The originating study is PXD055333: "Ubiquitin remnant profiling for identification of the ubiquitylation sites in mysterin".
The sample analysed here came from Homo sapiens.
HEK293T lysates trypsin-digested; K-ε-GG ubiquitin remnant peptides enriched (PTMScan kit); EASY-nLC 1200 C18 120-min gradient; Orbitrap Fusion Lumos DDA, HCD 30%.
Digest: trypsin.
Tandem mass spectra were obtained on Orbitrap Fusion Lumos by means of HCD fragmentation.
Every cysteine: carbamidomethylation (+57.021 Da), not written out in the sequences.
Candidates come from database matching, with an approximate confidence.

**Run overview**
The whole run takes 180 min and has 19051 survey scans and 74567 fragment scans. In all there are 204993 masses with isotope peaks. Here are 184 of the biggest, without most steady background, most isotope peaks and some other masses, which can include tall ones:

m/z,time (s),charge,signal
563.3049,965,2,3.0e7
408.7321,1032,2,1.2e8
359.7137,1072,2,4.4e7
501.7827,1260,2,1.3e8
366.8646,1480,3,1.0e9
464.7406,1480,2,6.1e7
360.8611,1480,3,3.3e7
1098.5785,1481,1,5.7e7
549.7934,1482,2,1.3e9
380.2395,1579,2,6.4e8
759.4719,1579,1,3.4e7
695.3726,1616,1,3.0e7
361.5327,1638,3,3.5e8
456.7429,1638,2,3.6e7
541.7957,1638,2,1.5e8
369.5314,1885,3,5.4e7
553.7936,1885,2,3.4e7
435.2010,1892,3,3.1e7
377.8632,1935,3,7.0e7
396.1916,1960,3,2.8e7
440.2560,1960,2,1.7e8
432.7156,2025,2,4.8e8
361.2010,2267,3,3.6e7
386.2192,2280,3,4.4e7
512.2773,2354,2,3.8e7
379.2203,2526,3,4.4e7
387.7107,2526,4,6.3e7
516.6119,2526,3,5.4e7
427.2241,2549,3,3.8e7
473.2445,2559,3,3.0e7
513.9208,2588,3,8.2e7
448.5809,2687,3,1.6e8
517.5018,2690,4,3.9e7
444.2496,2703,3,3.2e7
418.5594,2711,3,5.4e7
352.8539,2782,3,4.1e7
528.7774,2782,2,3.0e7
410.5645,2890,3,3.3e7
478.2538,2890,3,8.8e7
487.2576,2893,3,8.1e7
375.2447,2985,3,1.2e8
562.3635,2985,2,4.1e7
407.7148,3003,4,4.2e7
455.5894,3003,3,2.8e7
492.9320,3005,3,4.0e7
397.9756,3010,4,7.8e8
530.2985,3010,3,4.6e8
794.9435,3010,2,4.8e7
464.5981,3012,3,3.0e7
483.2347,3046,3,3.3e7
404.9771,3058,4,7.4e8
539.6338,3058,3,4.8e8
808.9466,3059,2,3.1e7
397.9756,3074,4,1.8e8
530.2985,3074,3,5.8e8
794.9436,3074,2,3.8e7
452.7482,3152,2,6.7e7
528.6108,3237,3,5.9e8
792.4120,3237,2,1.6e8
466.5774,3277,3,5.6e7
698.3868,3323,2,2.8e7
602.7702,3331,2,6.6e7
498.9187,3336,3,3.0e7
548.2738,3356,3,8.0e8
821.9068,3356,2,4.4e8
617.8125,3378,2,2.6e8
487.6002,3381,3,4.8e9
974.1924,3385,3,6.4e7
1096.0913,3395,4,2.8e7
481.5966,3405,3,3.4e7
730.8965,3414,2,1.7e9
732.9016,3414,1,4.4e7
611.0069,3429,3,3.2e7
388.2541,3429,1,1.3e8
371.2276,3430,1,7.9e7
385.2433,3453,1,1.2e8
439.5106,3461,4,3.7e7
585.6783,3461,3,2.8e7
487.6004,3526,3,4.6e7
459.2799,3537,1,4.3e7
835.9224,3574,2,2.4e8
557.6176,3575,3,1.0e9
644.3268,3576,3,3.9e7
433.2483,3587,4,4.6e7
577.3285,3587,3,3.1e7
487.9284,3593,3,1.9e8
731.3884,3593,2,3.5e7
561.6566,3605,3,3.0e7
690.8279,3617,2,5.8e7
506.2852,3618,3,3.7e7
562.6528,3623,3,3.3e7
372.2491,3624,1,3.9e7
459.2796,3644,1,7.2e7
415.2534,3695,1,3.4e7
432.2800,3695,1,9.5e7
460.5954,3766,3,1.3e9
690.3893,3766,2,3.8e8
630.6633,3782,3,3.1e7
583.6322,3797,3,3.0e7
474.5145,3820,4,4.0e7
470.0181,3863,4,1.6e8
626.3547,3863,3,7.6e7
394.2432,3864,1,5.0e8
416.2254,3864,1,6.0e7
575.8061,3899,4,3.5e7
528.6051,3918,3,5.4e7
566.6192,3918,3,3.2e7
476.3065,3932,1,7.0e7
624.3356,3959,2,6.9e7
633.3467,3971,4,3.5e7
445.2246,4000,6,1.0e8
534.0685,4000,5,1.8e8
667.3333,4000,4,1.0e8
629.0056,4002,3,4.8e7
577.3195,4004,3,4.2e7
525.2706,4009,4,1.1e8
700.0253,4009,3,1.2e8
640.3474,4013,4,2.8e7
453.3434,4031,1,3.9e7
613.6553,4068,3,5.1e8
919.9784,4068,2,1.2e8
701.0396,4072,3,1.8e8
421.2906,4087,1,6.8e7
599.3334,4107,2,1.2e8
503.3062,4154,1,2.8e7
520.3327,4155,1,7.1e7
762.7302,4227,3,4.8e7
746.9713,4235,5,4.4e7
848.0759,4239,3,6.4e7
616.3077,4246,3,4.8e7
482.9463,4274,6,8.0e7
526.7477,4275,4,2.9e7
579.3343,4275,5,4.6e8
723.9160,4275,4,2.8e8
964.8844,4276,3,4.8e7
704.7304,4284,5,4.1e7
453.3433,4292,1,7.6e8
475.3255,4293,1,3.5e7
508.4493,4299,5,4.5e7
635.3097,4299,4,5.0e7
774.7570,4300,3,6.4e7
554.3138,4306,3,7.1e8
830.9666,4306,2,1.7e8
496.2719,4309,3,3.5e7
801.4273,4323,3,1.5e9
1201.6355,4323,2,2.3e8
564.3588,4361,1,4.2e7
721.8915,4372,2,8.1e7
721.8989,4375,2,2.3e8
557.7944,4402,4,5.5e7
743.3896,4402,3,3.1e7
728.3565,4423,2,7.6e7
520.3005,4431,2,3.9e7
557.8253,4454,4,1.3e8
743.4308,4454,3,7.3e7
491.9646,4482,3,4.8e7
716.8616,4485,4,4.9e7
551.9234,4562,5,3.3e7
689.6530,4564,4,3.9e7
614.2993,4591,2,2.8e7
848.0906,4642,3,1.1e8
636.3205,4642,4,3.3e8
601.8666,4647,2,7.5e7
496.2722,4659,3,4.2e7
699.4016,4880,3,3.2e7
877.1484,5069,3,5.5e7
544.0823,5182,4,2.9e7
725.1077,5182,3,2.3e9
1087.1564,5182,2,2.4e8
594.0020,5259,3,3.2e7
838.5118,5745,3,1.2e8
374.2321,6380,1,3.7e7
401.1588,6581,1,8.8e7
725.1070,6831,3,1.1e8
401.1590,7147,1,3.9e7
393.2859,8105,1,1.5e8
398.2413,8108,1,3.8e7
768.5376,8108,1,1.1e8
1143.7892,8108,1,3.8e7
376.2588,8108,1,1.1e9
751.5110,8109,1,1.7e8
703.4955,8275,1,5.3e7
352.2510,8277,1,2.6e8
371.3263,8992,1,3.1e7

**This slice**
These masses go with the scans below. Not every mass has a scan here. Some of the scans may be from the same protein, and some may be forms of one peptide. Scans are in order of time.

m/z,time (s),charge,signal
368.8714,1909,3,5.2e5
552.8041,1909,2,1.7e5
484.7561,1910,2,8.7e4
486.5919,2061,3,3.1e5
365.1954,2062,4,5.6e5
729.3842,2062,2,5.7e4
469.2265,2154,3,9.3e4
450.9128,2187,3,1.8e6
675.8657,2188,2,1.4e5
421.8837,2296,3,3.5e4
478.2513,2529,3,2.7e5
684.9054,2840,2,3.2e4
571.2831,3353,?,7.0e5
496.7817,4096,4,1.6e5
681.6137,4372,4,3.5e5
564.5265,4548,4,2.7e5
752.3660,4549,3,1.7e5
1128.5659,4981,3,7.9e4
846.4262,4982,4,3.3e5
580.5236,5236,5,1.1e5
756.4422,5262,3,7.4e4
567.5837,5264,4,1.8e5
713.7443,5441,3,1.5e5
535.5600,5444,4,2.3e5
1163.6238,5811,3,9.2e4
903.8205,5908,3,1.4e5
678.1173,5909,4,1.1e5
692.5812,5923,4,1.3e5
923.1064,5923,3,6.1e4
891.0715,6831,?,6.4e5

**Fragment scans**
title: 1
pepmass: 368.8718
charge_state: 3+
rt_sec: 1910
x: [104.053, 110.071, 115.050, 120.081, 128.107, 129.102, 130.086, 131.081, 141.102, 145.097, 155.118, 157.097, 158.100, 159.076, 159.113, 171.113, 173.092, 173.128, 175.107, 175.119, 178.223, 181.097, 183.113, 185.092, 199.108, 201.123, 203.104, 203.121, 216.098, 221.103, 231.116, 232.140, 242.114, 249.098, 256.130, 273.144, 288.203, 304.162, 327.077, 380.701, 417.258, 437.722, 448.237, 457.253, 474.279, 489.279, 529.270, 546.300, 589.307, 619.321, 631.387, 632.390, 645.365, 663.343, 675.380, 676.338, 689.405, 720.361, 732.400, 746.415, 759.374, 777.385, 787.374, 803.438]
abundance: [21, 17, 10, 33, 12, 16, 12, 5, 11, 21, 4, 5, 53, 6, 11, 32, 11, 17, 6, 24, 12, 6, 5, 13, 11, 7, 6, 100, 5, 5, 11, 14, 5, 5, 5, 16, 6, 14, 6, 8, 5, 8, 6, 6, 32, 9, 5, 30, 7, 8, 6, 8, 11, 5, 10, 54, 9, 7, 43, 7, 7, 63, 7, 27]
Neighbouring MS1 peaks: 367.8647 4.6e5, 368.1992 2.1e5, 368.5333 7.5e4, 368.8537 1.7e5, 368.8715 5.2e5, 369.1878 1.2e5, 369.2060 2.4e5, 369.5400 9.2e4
Labelled peaks:
m/z 175.119: y1 +R
m/z 304.162: y2 +E
m/z 546.300: y3 +K[+114.0429]
m/z 645.365: y4 +V
m/z 732.400: y5 +S
m/z 803.438: y6 +A
m/z 201.123: b2 +VT
m/z 529.270: y3-NH3
m/z 183.113: b2-H2O
m/z 173.128: a2
ID: VTTASVK[+114.0429]ER
Conf.: confident, 99%

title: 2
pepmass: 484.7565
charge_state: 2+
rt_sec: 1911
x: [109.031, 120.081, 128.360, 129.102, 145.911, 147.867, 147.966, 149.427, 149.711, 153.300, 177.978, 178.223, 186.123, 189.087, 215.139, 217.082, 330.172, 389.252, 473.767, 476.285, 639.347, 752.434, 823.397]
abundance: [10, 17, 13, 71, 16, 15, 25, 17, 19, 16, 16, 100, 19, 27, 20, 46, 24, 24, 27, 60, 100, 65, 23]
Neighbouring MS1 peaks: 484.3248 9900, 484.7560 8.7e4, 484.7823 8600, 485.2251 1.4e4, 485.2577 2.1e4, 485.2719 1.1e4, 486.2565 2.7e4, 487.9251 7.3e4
Labelled peaks:
m/z 389.252: y2 +K[+114.0429]K
m/z 476.285: y3 +S
m/z 639.347: y4 +Y
m/z 752.434: y5 +I
m/z 217.082: b2 +TD
m/z 330.172: b3 +I
m/z 129.102: y1-H2O
m/z 189.087: a2
ID: TDIYSK[+114.0429]K
Conf.: probable, 95%

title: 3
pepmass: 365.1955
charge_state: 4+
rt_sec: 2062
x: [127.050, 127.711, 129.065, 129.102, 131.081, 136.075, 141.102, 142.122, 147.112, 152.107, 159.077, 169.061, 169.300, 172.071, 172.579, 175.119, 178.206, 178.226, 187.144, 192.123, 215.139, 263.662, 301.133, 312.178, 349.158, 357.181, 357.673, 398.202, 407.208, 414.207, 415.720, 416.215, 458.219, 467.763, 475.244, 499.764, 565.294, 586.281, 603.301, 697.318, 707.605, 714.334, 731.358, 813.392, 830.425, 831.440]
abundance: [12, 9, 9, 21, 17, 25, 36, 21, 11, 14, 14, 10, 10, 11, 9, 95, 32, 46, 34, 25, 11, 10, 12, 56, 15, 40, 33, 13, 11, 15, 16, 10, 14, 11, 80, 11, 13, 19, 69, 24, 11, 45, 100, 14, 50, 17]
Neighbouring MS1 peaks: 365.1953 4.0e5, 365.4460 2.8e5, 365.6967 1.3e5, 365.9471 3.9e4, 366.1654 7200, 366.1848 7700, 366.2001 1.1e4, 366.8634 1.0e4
Labelled peaks:
m/z 175.119: y1 +R
m/z 312.178: y2 +H
m/z 475.244: y3 +Y
m/z 603.301: y4 +Q
m/z 731.358: y5 +Q
m/z 830.425: y6 +V
m/z 415.720: y6++
m/z 215.139: b2 +LT
m/z 458.219: y3-NH3
m/z 586.281: y4-NH3
m/z 714.334: y5-NH3
m/z 357.673: y5-NH3++
m/z 813.392: y6-NH3
m/z 407.208: y6-NH3++
m/z 187.144: a2
m/z 131.081: internal TG-CO
m/z 159.077: internal TG
m/z 172.071: internal GN
m/z 301.133: internal YH
m/z 414.207: internal GNK[+114.0429]
m/z 136.075: Imm-Y
ID: LTGNK[+114.0429]VQQYHR
Conf.: confident, 99%

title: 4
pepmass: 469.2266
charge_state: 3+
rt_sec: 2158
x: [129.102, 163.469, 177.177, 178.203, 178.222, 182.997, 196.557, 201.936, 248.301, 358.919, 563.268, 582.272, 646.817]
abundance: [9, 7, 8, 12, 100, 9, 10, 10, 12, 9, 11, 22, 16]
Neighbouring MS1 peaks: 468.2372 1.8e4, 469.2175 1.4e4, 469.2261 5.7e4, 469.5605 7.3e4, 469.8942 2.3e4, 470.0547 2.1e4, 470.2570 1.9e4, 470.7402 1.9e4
Labelled peaks:
m/z 563.268: y4
m/z 582.272: y8++
ID: K[+114.0429]WREEQMER
Conf.: probable, 90%

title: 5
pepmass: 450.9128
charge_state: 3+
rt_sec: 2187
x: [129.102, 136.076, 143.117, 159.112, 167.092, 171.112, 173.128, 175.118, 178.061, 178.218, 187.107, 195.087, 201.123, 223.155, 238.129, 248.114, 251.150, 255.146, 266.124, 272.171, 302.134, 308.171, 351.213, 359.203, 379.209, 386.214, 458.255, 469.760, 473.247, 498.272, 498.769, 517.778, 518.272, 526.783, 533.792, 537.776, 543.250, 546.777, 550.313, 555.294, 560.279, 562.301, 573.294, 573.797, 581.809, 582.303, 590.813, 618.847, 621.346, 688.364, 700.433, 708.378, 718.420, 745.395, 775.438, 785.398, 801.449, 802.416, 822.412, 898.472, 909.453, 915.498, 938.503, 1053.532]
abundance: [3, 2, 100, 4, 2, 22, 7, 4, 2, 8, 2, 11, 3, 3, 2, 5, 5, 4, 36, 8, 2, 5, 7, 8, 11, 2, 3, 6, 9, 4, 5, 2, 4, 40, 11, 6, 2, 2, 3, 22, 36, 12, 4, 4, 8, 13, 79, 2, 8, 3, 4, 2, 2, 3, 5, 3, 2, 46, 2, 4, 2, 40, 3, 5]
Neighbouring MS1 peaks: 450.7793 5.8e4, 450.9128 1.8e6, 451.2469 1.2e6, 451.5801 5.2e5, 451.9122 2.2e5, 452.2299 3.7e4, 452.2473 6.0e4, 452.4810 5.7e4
Labelled peaks:
m/z 175.118: y1 +R
m/z 272.171: y2 +P
m/z 359.203: y3 +S
m/z 473.247: y4 +N
m/z 560.279: y5 +S
m/z 802.416: y6 +K[+114.0429]
m/z 915.498: y7 +L
m/z 458.255: y7++
m/z 526.783: y8++ +H
m/z 555.294: y9++ +G
m/z 590.813: y10++ +A
m/z 171.112: b2 +GL
m/z 255.146: y2-NH3
m/z 543.250: y5-NH3
m/z 898.472: y7-NH3
m/z 517.778: y8-H2O++
m/z 518.272: y8-NH3++
m/z 546.777: y9-NH3++
m/z 581.809: y10-H2O++
m/z 582.303: y10-NH3++
m/z 143.117: a2
m/z 167.092: internal GH-CO
m/z 195.087: internal GH
m/z 223.155: internal HL-CO
m/z 251.150: internal HL
m/z 266.124: internal AGH
m/z 308.171: internal GHL
m/z 379.209: internal LAGH
m/z 550.313: internal GHLK[+114.0429]
ID: GLAGHLK[+114.0429]SNSPR
Conf.: confident, 99%

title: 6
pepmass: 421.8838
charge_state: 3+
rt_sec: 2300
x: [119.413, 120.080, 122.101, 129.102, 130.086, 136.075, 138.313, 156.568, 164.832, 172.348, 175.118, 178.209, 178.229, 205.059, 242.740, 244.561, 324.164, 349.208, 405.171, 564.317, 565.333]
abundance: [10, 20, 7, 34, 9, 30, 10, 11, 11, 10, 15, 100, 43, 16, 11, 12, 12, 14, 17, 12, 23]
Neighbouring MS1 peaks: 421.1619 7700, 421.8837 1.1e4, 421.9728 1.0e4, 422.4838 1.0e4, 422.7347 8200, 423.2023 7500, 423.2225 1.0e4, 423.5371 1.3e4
Labelled peaks: no ion series assigned
ID: unidentified

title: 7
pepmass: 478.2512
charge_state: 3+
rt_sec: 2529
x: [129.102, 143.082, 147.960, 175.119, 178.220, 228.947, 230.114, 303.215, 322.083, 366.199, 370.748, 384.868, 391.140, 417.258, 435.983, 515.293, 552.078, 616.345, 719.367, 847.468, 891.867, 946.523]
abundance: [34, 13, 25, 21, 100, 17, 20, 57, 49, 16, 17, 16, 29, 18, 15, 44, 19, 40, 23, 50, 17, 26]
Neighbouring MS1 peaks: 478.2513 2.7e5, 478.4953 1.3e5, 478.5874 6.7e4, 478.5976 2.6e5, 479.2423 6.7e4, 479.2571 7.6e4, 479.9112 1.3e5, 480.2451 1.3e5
Labelled peaks:
m/z 175.119: y1 +R
m/z 417.258: y2 +K[+114.0429]
m/z 847.468: y6
m/z 946.523: y7 +V
m/z 143.082: b2 +AA
m/z 230.114: a3
ID: AADTQVSETLK[+114.0429]R
Conf.: probable, 90%

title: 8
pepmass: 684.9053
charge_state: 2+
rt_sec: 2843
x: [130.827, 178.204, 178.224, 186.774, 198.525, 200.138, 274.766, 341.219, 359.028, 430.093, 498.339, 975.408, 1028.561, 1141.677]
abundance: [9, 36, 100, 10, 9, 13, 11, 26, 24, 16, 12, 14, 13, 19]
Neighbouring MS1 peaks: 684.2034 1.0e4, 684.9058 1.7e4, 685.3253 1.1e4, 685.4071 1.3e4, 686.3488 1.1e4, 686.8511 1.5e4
Labelled peaks:
m/z 1141.677: y9
m/z 341.219: b3 +NIL
m/z 200.138: a2
ID: NILMSK[+114.0429]VKPPK
Conf.: unlikely, 30%
Other contenders: NILMSKVK[+114.0429]PPK (unlikely, 25%)
Localization is not certain.

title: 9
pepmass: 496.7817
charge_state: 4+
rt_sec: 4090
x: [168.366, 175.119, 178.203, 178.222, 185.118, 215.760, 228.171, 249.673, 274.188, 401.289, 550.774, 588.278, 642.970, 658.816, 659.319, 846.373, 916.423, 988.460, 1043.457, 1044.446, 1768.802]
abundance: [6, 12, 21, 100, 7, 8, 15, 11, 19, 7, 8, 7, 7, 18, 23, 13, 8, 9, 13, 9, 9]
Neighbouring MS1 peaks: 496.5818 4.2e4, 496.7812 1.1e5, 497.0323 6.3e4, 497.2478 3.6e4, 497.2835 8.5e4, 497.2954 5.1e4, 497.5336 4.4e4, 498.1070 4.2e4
Labelled peaks:
m/z 175.119: y1 +R
m/z 401.289: y3 +LL
m/z 249.673: y4++ +P
m/z 228.171: b2 +VK
ID: VKPPK[+114.0429]YLLDSCAPLLR
Conf.: probable, 85%
Other contenders: VK[+114.0429]PPKYLLDSCAPLLR (unlikely, 5%)
Localization is not certain.

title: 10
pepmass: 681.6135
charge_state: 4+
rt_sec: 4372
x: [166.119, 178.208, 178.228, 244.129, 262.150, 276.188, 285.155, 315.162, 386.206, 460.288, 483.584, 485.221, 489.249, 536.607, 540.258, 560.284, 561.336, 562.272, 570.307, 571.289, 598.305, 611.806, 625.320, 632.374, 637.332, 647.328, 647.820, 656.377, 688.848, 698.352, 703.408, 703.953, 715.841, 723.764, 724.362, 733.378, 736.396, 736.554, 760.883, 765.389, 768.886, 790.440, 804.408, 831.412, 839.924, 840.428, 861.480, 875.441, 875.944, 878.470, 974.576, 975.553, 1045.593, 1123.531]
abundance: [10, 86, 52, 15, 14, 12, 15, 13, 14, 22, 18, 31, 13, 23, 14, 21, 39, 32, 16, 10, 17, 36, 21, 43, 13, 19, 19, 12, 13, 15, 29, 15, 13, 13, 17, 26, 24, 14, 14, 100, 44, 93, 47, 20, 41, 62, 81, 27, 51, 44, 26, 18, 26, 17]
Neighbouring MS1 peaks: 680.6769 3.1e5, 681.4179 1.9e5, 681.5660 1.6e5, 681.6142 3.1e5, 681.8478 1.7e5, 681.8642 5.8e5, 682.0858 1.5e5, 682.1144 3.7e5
Labelled peaks:
m/z 460.288: y3 +K[+114.0429]AK
m/z 561.336: y4 +T
m/z 632.374: y5 +A
m/z 703.408: y6 +A
m/z 790.440: y7 +S
m/z 861.480: y8 +A
m/z 974.576: y9 +L
m/z 1045.593: y10 +A
m/z 736.396: b6
m/z 1123.531: b10
m/z 562.272: b10++
m/z 611.806: b11++ +V
m/z 647.328: b12++ +A
m/z 733.378: b14++ +TA
m/z 489.249: b14+++
m/z 768.886: b15++ +A
m/z 804.408: b16++ +A
m/z 536.607: b16+++
m/z 839.924: b17++ +A
m/z 560.284: b17+++
m/z 875.441: b18++ +A
m/z 656.377: y14-H2O++
m/z 688.848: b13-H2O++
m/z 724.362: b14-H2O++
m/z 831.412: b17-NH3++
m/z 244.129: internal ATA
m/z 285.155: internal NVA
m/z 386.206: internal NVAT
m/z 840.428: b17++ M+1
m/z 875.944: b18++ M+1
ID: KVEHEISEGNVATAAAAALASAATK[+114.0429]AK
Conf.: probable, 85%
Other contenders: KVEHEISEGNVATAAAAALASAATKAK[+114.0429] (unlikely, 10%)
Localization is not certain.

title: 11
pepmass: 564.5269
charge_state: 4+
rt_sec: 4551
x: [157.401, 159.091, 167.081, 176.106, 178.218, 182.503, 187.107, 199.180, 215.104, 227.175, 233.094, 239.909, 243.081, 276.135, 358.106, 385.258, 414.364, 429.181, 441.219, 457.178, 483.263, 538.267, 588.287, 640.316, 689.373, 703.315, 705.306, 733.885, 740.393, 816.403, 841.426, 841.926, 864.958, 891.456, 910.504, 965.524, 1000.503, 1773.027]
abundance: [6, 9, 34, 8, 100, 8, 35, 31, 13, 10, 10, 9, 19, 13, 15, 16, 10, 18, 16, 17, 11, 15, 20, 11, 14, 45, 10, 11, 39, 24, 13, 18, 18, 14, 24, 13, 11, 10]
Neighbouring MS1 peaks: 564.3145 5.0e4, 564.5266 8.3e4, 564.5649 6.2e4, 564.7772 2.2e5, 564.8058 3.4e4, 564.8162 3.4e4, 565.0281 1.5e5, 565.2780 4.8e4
Labelled peaks:
m/z 441.219: y3 +YMK
m/z 588.287: y4 +F
m/z 703.315: y5 +D
m/z 816.403: y6 +L
m/z 733.885: y11++
m/z 841.426: y13++ +SQ
m/z 243.081: b2-H2O
m/z 358.106: b3-H2O
m/z 457.178: b4-H2O
m/z 233.094: a2
m/z 841.926: y13++ M+1
ID: EMDVVSQHK[+114.0429]SALLDFYMK
Conf.: probable, 90%

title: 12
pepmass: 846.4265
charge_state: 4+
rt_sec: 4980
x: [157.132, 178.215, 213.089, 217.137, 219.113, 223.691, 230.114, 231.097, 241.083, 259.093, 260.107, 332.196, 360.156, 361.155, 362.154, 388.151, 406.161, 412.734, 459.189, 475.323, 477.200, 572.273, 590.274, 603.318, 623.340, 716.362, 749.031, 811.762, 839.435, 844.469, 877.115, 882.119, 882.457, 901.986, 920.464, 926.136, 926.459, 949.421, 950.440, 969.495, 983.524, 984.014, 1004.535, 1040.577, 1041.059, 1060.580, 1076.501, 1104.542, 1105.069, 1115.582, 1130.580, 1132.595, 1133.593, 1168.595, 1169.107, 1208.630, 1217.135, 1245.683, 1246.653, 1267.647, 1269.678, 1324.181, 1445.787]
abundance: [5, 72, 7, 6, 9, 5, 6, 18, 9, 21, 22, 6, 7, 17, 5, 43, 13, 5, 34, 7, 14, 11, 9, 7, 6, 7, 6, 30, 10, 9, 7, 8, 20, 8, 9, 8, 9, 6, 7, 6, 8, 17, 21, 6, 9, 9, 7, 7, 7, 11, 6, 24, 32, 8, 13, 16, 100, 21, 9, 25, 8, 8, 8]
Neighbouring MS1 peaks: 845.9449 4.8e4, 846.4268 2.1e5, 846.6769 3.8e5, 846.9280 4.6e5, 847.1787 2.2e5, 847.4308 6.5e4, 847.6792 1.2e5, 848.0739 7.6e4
Labelled peaks:
m/z 475.323: y4
m/z 1004.535: y9
m/z 1132.595: y10 +Q
m/z 1245.683: y11 +I
m/z 623.340: y11++
m/z 1445.787: y13 +SI
m/z 844.469: y14++ +K[+114.0429]
m/z 901.986: y15++ +D
m/z 983.524: y16++ +Y
m/z 1168.595: y20++
m/z 1217.135: y21++ +P
m/z 811.762: y21+++
m/z 1267.647: y22++ +T
m/z 969.495: y25+++ +IMQ
m/z 259.093: b2 +EE
m/z 406.161: b3 +F
m/z 477.200: b4 +A
m/z 590.274: b5 +I
m/z 950.440: b8 +MQT
m/z 1115.582: y10-NH3
m/z 1208.630: y21-NH3++
m/z 241.083: b2-H2O
m/z 388.151: b3-H2O
m/z 459.189: b4-H2O
m/z 572.273: b5-H2O
m/z 231.097: a2
m/z 219.113: internal FA
m/z 230.114: internal QT
m/z 260.107: internal MQ
m/z 332.196: internal FAI
m/z 361.155: internal MQT
m/z 1133.593: y10 M+1
m/z 1169.107: y20++ M+1
ID: EEFAIMQTPAGELYDK[+114.0429]SIIQSAQQDSIKK
Conf.: confident, 99%

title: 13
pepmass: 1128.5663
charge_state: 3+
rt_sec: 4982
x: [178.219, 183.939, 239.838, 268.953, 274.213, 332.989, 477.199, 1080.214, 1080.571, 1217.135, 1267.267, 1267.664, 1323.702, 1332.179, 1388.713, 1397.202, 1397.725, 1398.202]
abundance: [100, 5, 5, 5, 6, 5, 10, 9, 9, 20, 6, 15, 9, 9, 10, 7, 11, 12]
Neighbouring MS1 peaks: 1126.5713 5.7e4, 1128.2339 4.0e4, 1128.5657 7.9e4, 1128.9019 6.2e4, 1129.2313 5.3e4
Labelled peaks:
m/z 1217.135: y21++
m/z 1267.664: y22++ +T
m/z 1397.202: y24++ +MQ
m/z 477.199: b4
m/z 1388.713: y24-NH3++
ID: EEFAIMQTPAGELYDKSIIQSAQQDSIK[+114.0429]K via the M+1 peak
Conf.: unlikely, 30%
Other contenders: EEFAIMQTPAGELYDK[+114.0429]SIIQSAQQDSIKK via the M+1 peak (unlikely, 25%)
Localization is not certain.

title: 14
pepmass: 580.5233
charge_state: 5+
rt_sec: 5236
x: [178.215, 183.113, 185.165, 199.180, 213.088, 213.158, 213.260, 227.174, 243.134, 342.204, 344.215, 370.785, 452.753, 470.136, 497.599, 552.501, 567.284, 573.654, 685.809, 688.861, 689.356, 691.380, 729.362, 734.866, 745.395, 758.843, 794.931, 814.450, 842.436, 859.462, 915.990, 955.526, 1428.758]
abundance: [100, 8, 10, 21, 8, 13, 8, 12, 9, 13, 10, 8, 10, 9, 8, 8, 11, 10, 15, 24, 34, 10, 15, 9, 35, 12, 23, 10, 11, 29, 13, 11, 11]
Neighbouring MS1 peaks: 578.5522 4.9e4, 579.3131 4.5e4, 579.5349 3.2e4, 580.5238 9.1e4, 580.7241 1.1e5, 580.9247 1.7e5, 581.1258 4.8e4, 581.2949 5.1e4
Labelled peaks:
m/z 688.861: y13++
m/z 745.395: y14++ +L
m/z 794.931: y15++ +V
m/z 859.462: y16++ +E
m/z 915.990: y17++ +L
m/z 213.158: b2 +LV
m/z 342.204: b3 +E
m/z 729.362: b6 +VQC
m/z 842.436: b7 +L
m/z 955.526: b8 +L
m/z 185.165: a2
m/z 814.450: a7
ID: LVEVQCLLLLEVLGGSHK[+114.0429]HAVDGAVK
Conf.: possible, 60%
Other contenders: LVEVQCLLLLEVLGGSHKHAVDGAVK[+114.0429] (unlikely, 30%)
Localization is not certain.

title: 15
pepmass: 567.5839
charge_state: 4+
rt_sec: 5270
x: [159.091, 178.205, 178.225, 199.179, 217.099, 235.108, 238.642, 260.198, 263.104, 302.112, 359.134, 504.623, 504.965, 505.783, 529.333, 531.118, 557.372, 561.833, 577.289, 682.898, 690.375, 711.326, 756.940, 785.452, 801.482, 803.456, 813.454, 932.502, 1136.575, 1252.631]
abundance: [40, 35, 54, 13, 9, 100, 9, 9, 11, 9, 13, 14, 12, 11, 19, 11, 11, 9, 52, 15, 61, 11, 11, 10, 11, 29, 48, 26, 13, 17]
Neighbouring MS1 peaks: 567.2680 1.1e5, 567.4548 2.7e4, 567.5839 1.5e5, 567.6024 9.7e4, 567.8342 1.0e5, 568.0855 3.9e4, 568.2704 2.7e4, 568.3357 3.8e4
Labelled peaks:
m/z 260.198: y2 +LK
m/z 801.482: y7
m/z 561.833: y10++ +LAH
m/z 682.898: y11++ +K[+114.0429]
m/z 504.623: y12+++ +F
m/z 813.454: y14++ +GG
m/z 529.333: b5
ID: KLLSSLGGFK[+114.0429]LAHGLLEELK
Conf.: probable, 85%

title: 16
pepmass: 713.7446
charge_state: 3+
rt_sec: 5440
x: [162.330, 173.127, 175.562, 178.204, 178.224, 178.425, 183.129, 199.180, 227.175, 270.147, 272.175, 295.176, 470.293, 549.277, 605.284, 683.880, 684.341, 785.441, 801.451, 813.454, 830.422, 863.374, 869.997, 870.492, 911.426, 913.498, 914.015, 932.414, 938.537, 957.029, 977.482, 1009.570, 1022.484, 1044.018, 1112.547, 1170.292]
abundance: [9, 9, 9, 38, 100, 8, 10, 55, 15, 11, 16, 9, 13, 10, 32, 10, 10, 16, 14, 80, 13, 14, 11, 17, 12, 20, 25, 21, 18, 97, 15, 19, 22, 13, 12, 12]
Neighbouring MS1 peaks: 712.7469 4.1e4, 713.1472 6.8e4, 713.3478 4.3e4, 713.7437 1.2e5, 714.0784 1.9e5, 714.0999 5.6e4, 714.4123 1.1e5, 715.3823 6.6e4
Labelled peaks:
m/z 938.537: y8
m/z 1009.570: y9 +A
m/z 813.454: y14++
m/z 869.997: y15++ +L
m/z 957.029: y17++ +SS
m/z 227.175: b2 +LL
m/z 199.180: a2
m/z 870.492: y15++ M+1
ID: LLSSLGGFK[+114.0429]LAHGLLEELK
Conf.: probable, 90%

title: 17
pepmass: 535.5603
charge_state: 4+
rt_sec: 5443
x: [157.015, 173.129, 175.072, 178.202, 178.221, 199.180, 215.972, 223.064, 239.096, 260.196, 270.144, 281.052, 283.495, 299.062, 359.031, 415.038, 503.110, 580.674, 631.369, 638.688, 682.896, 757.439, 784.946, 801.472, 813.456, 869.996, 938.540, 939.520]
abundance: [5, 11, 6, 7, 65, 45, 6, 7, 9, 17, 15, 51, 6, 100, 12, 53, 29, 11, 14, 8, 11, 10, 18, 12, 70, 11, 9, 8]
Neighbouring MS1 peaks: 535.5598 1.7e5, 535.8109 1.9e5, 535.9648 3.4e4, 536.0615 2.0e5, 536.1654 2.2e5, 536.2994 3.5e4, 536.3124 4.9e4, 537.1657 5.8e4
The same neutral mass as scan 16, in a different charge state and at about the same time. Shared peaks include scan 16's y8, y14++ and y15++.
Labelled peaks:
m/z 260.196: y2 +LK
m/z 631.369: y5 +LEE
m/z 801.472: y7 +GL
m/z 938.540: y8 +H
m/z 682.896: y11++ +K[+114.0429]LA
m/z 784.946: y13++ +GF
m/z 813.456: y14++ +G
m/z 869.996: y15++ +L
m/z 757.439: b8-H2O
m/z 199.180: a2
ID: LLSSLGGFK[+114.0429]LAHGLLEELK
Conf.: probable, 90%

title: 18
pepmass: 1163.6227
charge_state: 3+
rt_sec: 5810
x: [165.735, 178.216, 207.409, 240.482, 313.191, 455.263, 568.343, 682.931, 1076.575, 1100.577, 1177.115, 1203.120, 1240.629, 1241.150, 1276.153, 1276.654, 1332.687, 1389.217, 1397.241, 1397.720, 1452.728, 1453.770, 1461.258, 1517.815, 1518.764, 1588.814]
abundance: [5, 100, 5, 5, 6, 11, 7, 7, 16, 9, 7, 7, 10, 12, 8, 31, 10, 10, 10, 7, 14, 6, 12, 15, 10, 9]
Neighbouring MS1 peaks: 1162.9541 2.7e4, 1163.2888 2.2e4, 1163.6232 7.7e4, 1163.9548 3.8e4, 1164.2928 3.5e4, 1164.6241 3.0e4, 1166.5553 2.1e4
Labelled peaks:
m/z 1100.577: y11
m/z 1076.575: y20++
m/z 1240.629: y23++ +EAQ
m/z 1276.153: y24++ +A
m/z 1332.687: y25++ +L
m/z 313.191: b3 +ALQ
m/z 455.263: b5 +AA
m/z 568.343: b6 +I
m/z 1276.654: y24++ M+1
ID: ALQAAIQQLAEAQPEATAK[+114.0429]NLLHSLQSSGIGSK via the M+1 peak
Conf.: likely, 80%

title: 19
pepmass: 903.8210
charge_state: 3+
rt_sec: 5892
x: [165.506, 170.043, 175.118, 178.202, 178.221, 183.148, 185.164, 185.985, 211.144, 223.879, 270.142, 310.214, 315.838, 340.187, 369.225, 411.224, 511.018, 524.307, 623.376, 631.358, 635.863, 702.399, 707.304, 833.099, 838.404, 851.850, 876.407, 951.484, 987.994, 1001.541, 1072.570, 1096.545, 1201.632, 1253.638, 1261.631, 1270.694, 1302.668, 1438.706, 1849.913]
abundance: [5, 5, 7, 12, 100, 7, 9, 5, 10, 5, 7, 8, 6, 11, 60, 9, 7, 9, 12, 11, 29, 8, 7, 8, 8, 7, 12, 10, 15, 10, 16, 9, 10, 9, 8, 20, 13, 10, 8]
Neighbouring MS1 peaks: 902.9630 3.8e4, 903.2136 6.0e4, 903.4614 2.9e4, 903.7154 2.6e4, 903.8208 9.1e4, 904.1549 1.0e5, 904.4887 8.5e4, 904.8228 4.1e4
Labelled peaks:
m/z 175.118: y1 +R
m/z 369.225: y3 +PP
m/z 631.358: y5 +YV
m/z 702.399: y6 +A
m/z 1001.541: y8 +GK[+114.0429]
m/z 1072.570: y9 +A
m/z 1201.632: y10 +E
m/z 1302.668: y11 +T
m/z 833.099: y23+++
m/z 310.214: b3 +VLP
m/z 623.376: b6 +LEA
m/z 185.164: a2
m/z 340.187: internal PLE
m/z 411.224: internal PLEA
m/z 524.307: internal PLEAL
ID: VLPLEALVTDAGEVTEAGK[+114.0429]AYVPPR
Conf.: probable, 90%

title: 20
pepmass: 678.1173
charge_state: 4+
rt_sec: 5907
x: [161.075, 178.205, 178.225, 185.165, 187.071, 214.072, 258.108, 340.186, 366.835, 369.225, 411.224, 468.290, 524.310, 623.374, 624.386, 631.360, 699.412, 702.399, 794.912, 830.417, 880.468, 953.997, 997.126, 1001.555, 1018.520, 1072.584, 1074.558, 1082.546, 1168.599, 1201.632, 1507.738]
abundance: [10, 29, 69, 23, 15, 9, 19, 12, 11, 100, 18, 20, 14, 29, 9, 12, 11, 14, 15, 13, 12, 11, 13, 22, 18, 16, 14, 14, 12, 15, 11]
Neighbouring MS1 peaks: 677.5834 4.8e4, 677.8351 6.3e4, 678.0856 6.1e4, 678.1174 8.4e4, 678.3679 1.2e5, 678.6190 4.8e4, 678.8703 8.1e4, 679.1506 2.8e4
The same neutral mass as scan 19, in a different charge state and at about the same time. The peaks in common include scan 19's b6, y3, y5, y6, y8, y9 and y10.
Labelled peaks:
m/z 369.225: y3 +PPR
m/z 468.290: y4 +V
m/z 631.360: y5 +Y
m/z 702.399: y6 +A
m/z 1001.555: y8 +GK[+114.0429]
m/z 1072.584: y9 +A
m/z 1201.632: y10 +E
m/z 623.374: b6
m/z 185.165: a2
m/z 187.071: internal DA
m/z 258.108: internal AGE
m/z 340.186: internal PLE
m/z 411.224: internal PLEA
m/z 524.310: internal PLEAL
ID: VLPLEALVTDAGEVTEAGK[+114.0429]AYVPPR
Conf.: probable, 90%

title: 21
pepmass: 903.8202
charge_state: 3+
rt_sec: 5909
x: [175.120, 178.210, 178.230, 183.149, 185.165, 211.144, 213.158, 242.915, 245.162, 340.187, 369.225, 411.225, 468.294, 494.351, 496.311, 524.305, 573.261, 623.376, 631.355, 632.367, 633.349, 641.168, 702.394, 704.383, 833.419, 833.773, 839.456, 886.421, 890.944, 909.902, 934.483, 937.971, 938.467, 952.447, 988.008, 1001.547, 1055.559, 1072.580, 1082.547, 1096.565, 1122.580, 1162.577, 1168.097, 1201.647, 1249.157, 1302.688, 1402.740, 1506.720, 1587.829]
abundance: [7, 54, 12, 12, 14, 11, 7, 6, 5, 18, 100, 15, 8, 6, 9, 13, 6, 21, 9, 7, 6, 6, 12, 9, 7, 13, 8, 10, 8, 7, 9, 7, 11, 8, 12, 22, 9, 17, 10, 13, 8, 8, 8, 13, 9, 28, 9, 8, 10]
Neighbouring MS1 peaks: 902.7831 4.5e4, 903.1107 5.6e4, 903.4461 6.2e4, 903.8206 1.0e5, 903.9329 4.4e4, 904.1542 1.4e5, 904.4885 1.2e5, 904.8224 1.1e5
The same neutral mass as scan 20, in a different charge state and at about the same time. Shared peaks include that scan's b6, y3, y4, y5, y6, y8, y9 and y10.
Labelled peaks:
m/z 175.120: y1 +R
m/z 369.225: y3 +PP
m/z 468.294: y4 +V
m/z 631.355: y5 +Y
m/z 702.394: y6 +A
m/z 1001.547: y8 +GK[+114.0429]
m/z 1072.580: y9 +A
m/z 1201.647: y10 +E
m/z 1302.688: y11 +T
m/z 1587.829: y14 +GEV
m/z 937.971: y17++ +TDA
m/z 1249.157: y23++
m/z 213.158: b2 +VL
m/z 623.376: b6
m/z 1055.559: y9-NH3
m/z 185.165: a2
m/z 183.149: internal LP-CO
m/z 211.144: internal LP
m/z 340.187: internal PLE
m/z 411.225: internal PLEA
m/z 938.467: y17++ M+1
ID: VLPLEALVTDAGEVTEAGK[+114.0429]AYVPPR
Conf.: confident, 99%

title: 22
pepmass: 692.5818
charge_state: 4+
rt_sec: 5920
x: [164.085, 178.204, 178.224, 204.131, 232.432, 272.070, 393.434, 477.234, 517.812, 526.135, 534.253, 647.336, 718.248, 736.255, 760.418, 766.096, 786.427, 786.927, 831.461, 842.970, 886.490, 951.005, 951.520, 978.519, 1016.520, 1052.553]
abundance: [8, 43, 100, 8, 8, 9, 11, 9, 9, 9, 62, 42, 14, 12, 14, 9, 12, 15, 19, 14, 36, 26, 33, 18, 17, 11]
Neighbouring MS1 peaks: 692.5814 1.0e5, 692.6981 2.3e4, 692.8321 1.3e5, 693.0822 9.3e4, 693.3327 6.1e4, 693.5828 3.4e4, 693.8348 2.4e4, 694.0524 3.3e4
Labelled peaks:
m/z 204.131: y2 +GK
m/z 477.234: y5 +GSE
m/z 534.253: y6 +G
m/z 647.336: y7 +L
m/z 760.418: y8 +I
m/z 831.461: y9 +A
m/z 978.519: y10 +F
m/z 786.427: y14++
m/z 842.970: y15++ +L
m/z 886.490: y16++ +S
m/z 951.005: y17++ +E
m/z 1016.520: y18++ +M
m/z 736.255: b7
m/z 272.070: b2-NH3
m/z 718.248: b7-H2O
m/z 786.927: y14++ M+1
ID: QCSDSSAMESLTK[+114.0429]HLFAILGGSEGK
Conf.: confident, 99%

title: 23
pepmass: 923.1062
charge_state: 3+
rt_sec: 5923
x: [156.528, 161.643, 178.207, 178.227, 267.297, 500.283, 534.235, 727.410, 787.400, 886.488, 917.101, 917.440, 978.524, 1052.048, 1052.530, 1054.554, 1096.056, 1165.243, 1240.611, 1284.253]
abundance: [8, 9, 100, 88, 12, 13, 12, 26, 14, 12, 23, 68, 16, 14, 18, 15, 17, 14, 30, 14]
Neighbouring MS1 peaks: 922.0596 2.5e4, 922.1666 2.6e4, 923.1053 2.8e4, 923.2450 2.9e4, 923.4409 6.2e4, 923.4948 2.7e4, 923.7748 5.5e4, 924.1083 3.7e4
Labelled peaks:
m/z 978.524: y10
m/z 886.488: y16++
m/z 1052.048: y19++ +AME
m/z 917.101: p-H2O+++
m/z 917.440: p-NH3+++
ID: QCSDSSAMESLTK[+114.0429]HLFAILGGSEGK
Conf.: possible, 50%
Other contenders: QCSDSSAMESLTKHLFAILGGSEGK[+114.0429] (unlikely, 5%)
Localization is not certain.

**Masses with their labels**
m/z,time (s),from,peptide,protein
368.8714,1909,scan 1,VTTASVK[+114.0429]ER,GCN1
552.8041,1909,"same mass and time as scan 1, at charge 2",VTTASVK[+114.0429]ER,GCN1
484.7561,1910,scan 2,TDIYSK[+114.0429]K,SMARCC1
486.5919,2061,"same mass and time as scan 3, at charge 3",LTGNK[+114.0429]VQQYHR,GCN1
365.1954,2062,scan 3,LTGNK[+114.0429]VQQYHR,GCN1
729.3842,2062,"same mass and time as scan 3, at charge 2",LTGNK[+114.0429]VQQYHR,GCN1
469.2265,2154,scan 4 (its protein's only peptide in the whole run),K[+114.0429]WREEQMER,CLTA (rests on one peptide)
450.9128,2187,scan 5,GLAGHLK[+114.0429]SNSPR,GCN1
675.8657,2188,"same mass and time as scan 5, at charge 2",GLAGHLK[+114.0429]SNSPR,GCN1
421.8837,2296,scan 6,unknown,-
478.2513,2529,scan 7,AADTQVSETLK[+114.0429]R,GCN1
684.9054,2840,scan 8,NILMSK[+114.0429]VKPPK (only a guess),"GCN1, if the peptide is right"
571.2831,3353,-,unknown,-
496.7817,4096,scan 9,VKPPK[+114.0429]YLLDSCAPLLR (site uncertain),GCN1
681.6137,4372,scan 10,KVEHEISEGNVATAAAAALASAATK[+114.0429]AK (site uncertain),SMARCC1
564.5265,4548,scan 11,EMDVVSQHK[+114.0429]SALLDFYMK,GCN1
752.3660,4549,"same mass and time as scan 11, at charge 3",EMDVVSQHK[+114.0429]SALLDFYMK,GCN1
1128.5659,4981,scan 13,EEFAIMQTPAGELYDKSIIQSAQQDSIK[+114.0429]K via the M+1 peak (only a guess),"GCN1, if the peptide is right"
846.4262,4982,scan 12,EEFAIMQTPAGELYDK[+114.0429]SIIQSAQQDSIKK,GCN1
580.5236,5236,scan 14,LVEVQCLLLLEVLGGSHK[+114.0429]HAVDGAVK (site uncertain),GCN1
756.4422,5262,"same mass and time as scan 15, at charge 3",KLLSSLGGFK[+114.0429]LAHGLLEELK,GCN1
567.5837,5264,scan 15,KLLSSLGGFK[+114.0429]LAHGLLEELK,GCN1
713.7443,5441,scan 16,LLSSLGGFK[+114.0429]LAHGLLEELK,GCN1
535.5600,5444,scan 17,LLSSLGGFK[+114.0429]LAHGLLEELK,GCN1
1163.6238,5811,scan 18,ALQAAIQQLAEAQPEATAK[+114.0429]NLLHSLQSSGIGSK via the M+1 peak (uncertain),"GCN1, if the peptide is right"
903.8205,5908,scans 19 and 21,VLPLEALVTDAGEVTEAGK[+114.0429]AYVPPR,GCN1
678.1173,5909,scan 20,VLPLEALVTDAGEVTEAGK[+114.0429]AYVPPR,GCN1
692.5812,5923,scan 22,QCSDSSAMESLTK[+114.0429]HLFAILGGSEGK,GCN1
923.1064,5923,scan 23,QCSDSSAMESLTK[+114.0429]HLFAILGGSEGK (uncertain),"GCN1, if the peptide is right"
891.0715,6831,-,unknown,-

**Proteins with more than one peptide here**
- Scans 1, 3, 5, 7, 9, 11, 12, 14, 15, 16, 17, 19, 20, 21 and 22: 12 peptides of Stalled ribosome sensor GCN1 (GCN1, Q92616). These scans cover residues 2-13, 18-26, 142-167, 212-229, 236-251, 302-313, 328-352, 557-567, 590-609, 617-641 and 761-789 of its 2671 residues. Scans 8, 13, 18 and 23 may belong here too.
- Scans 2 and 10: 2 peptides of SWI/SNF complex subunit SMARCC1 (SMARCC1, Q92922). These scans cover residues 603-609 and 856-882 of its 1105 residues.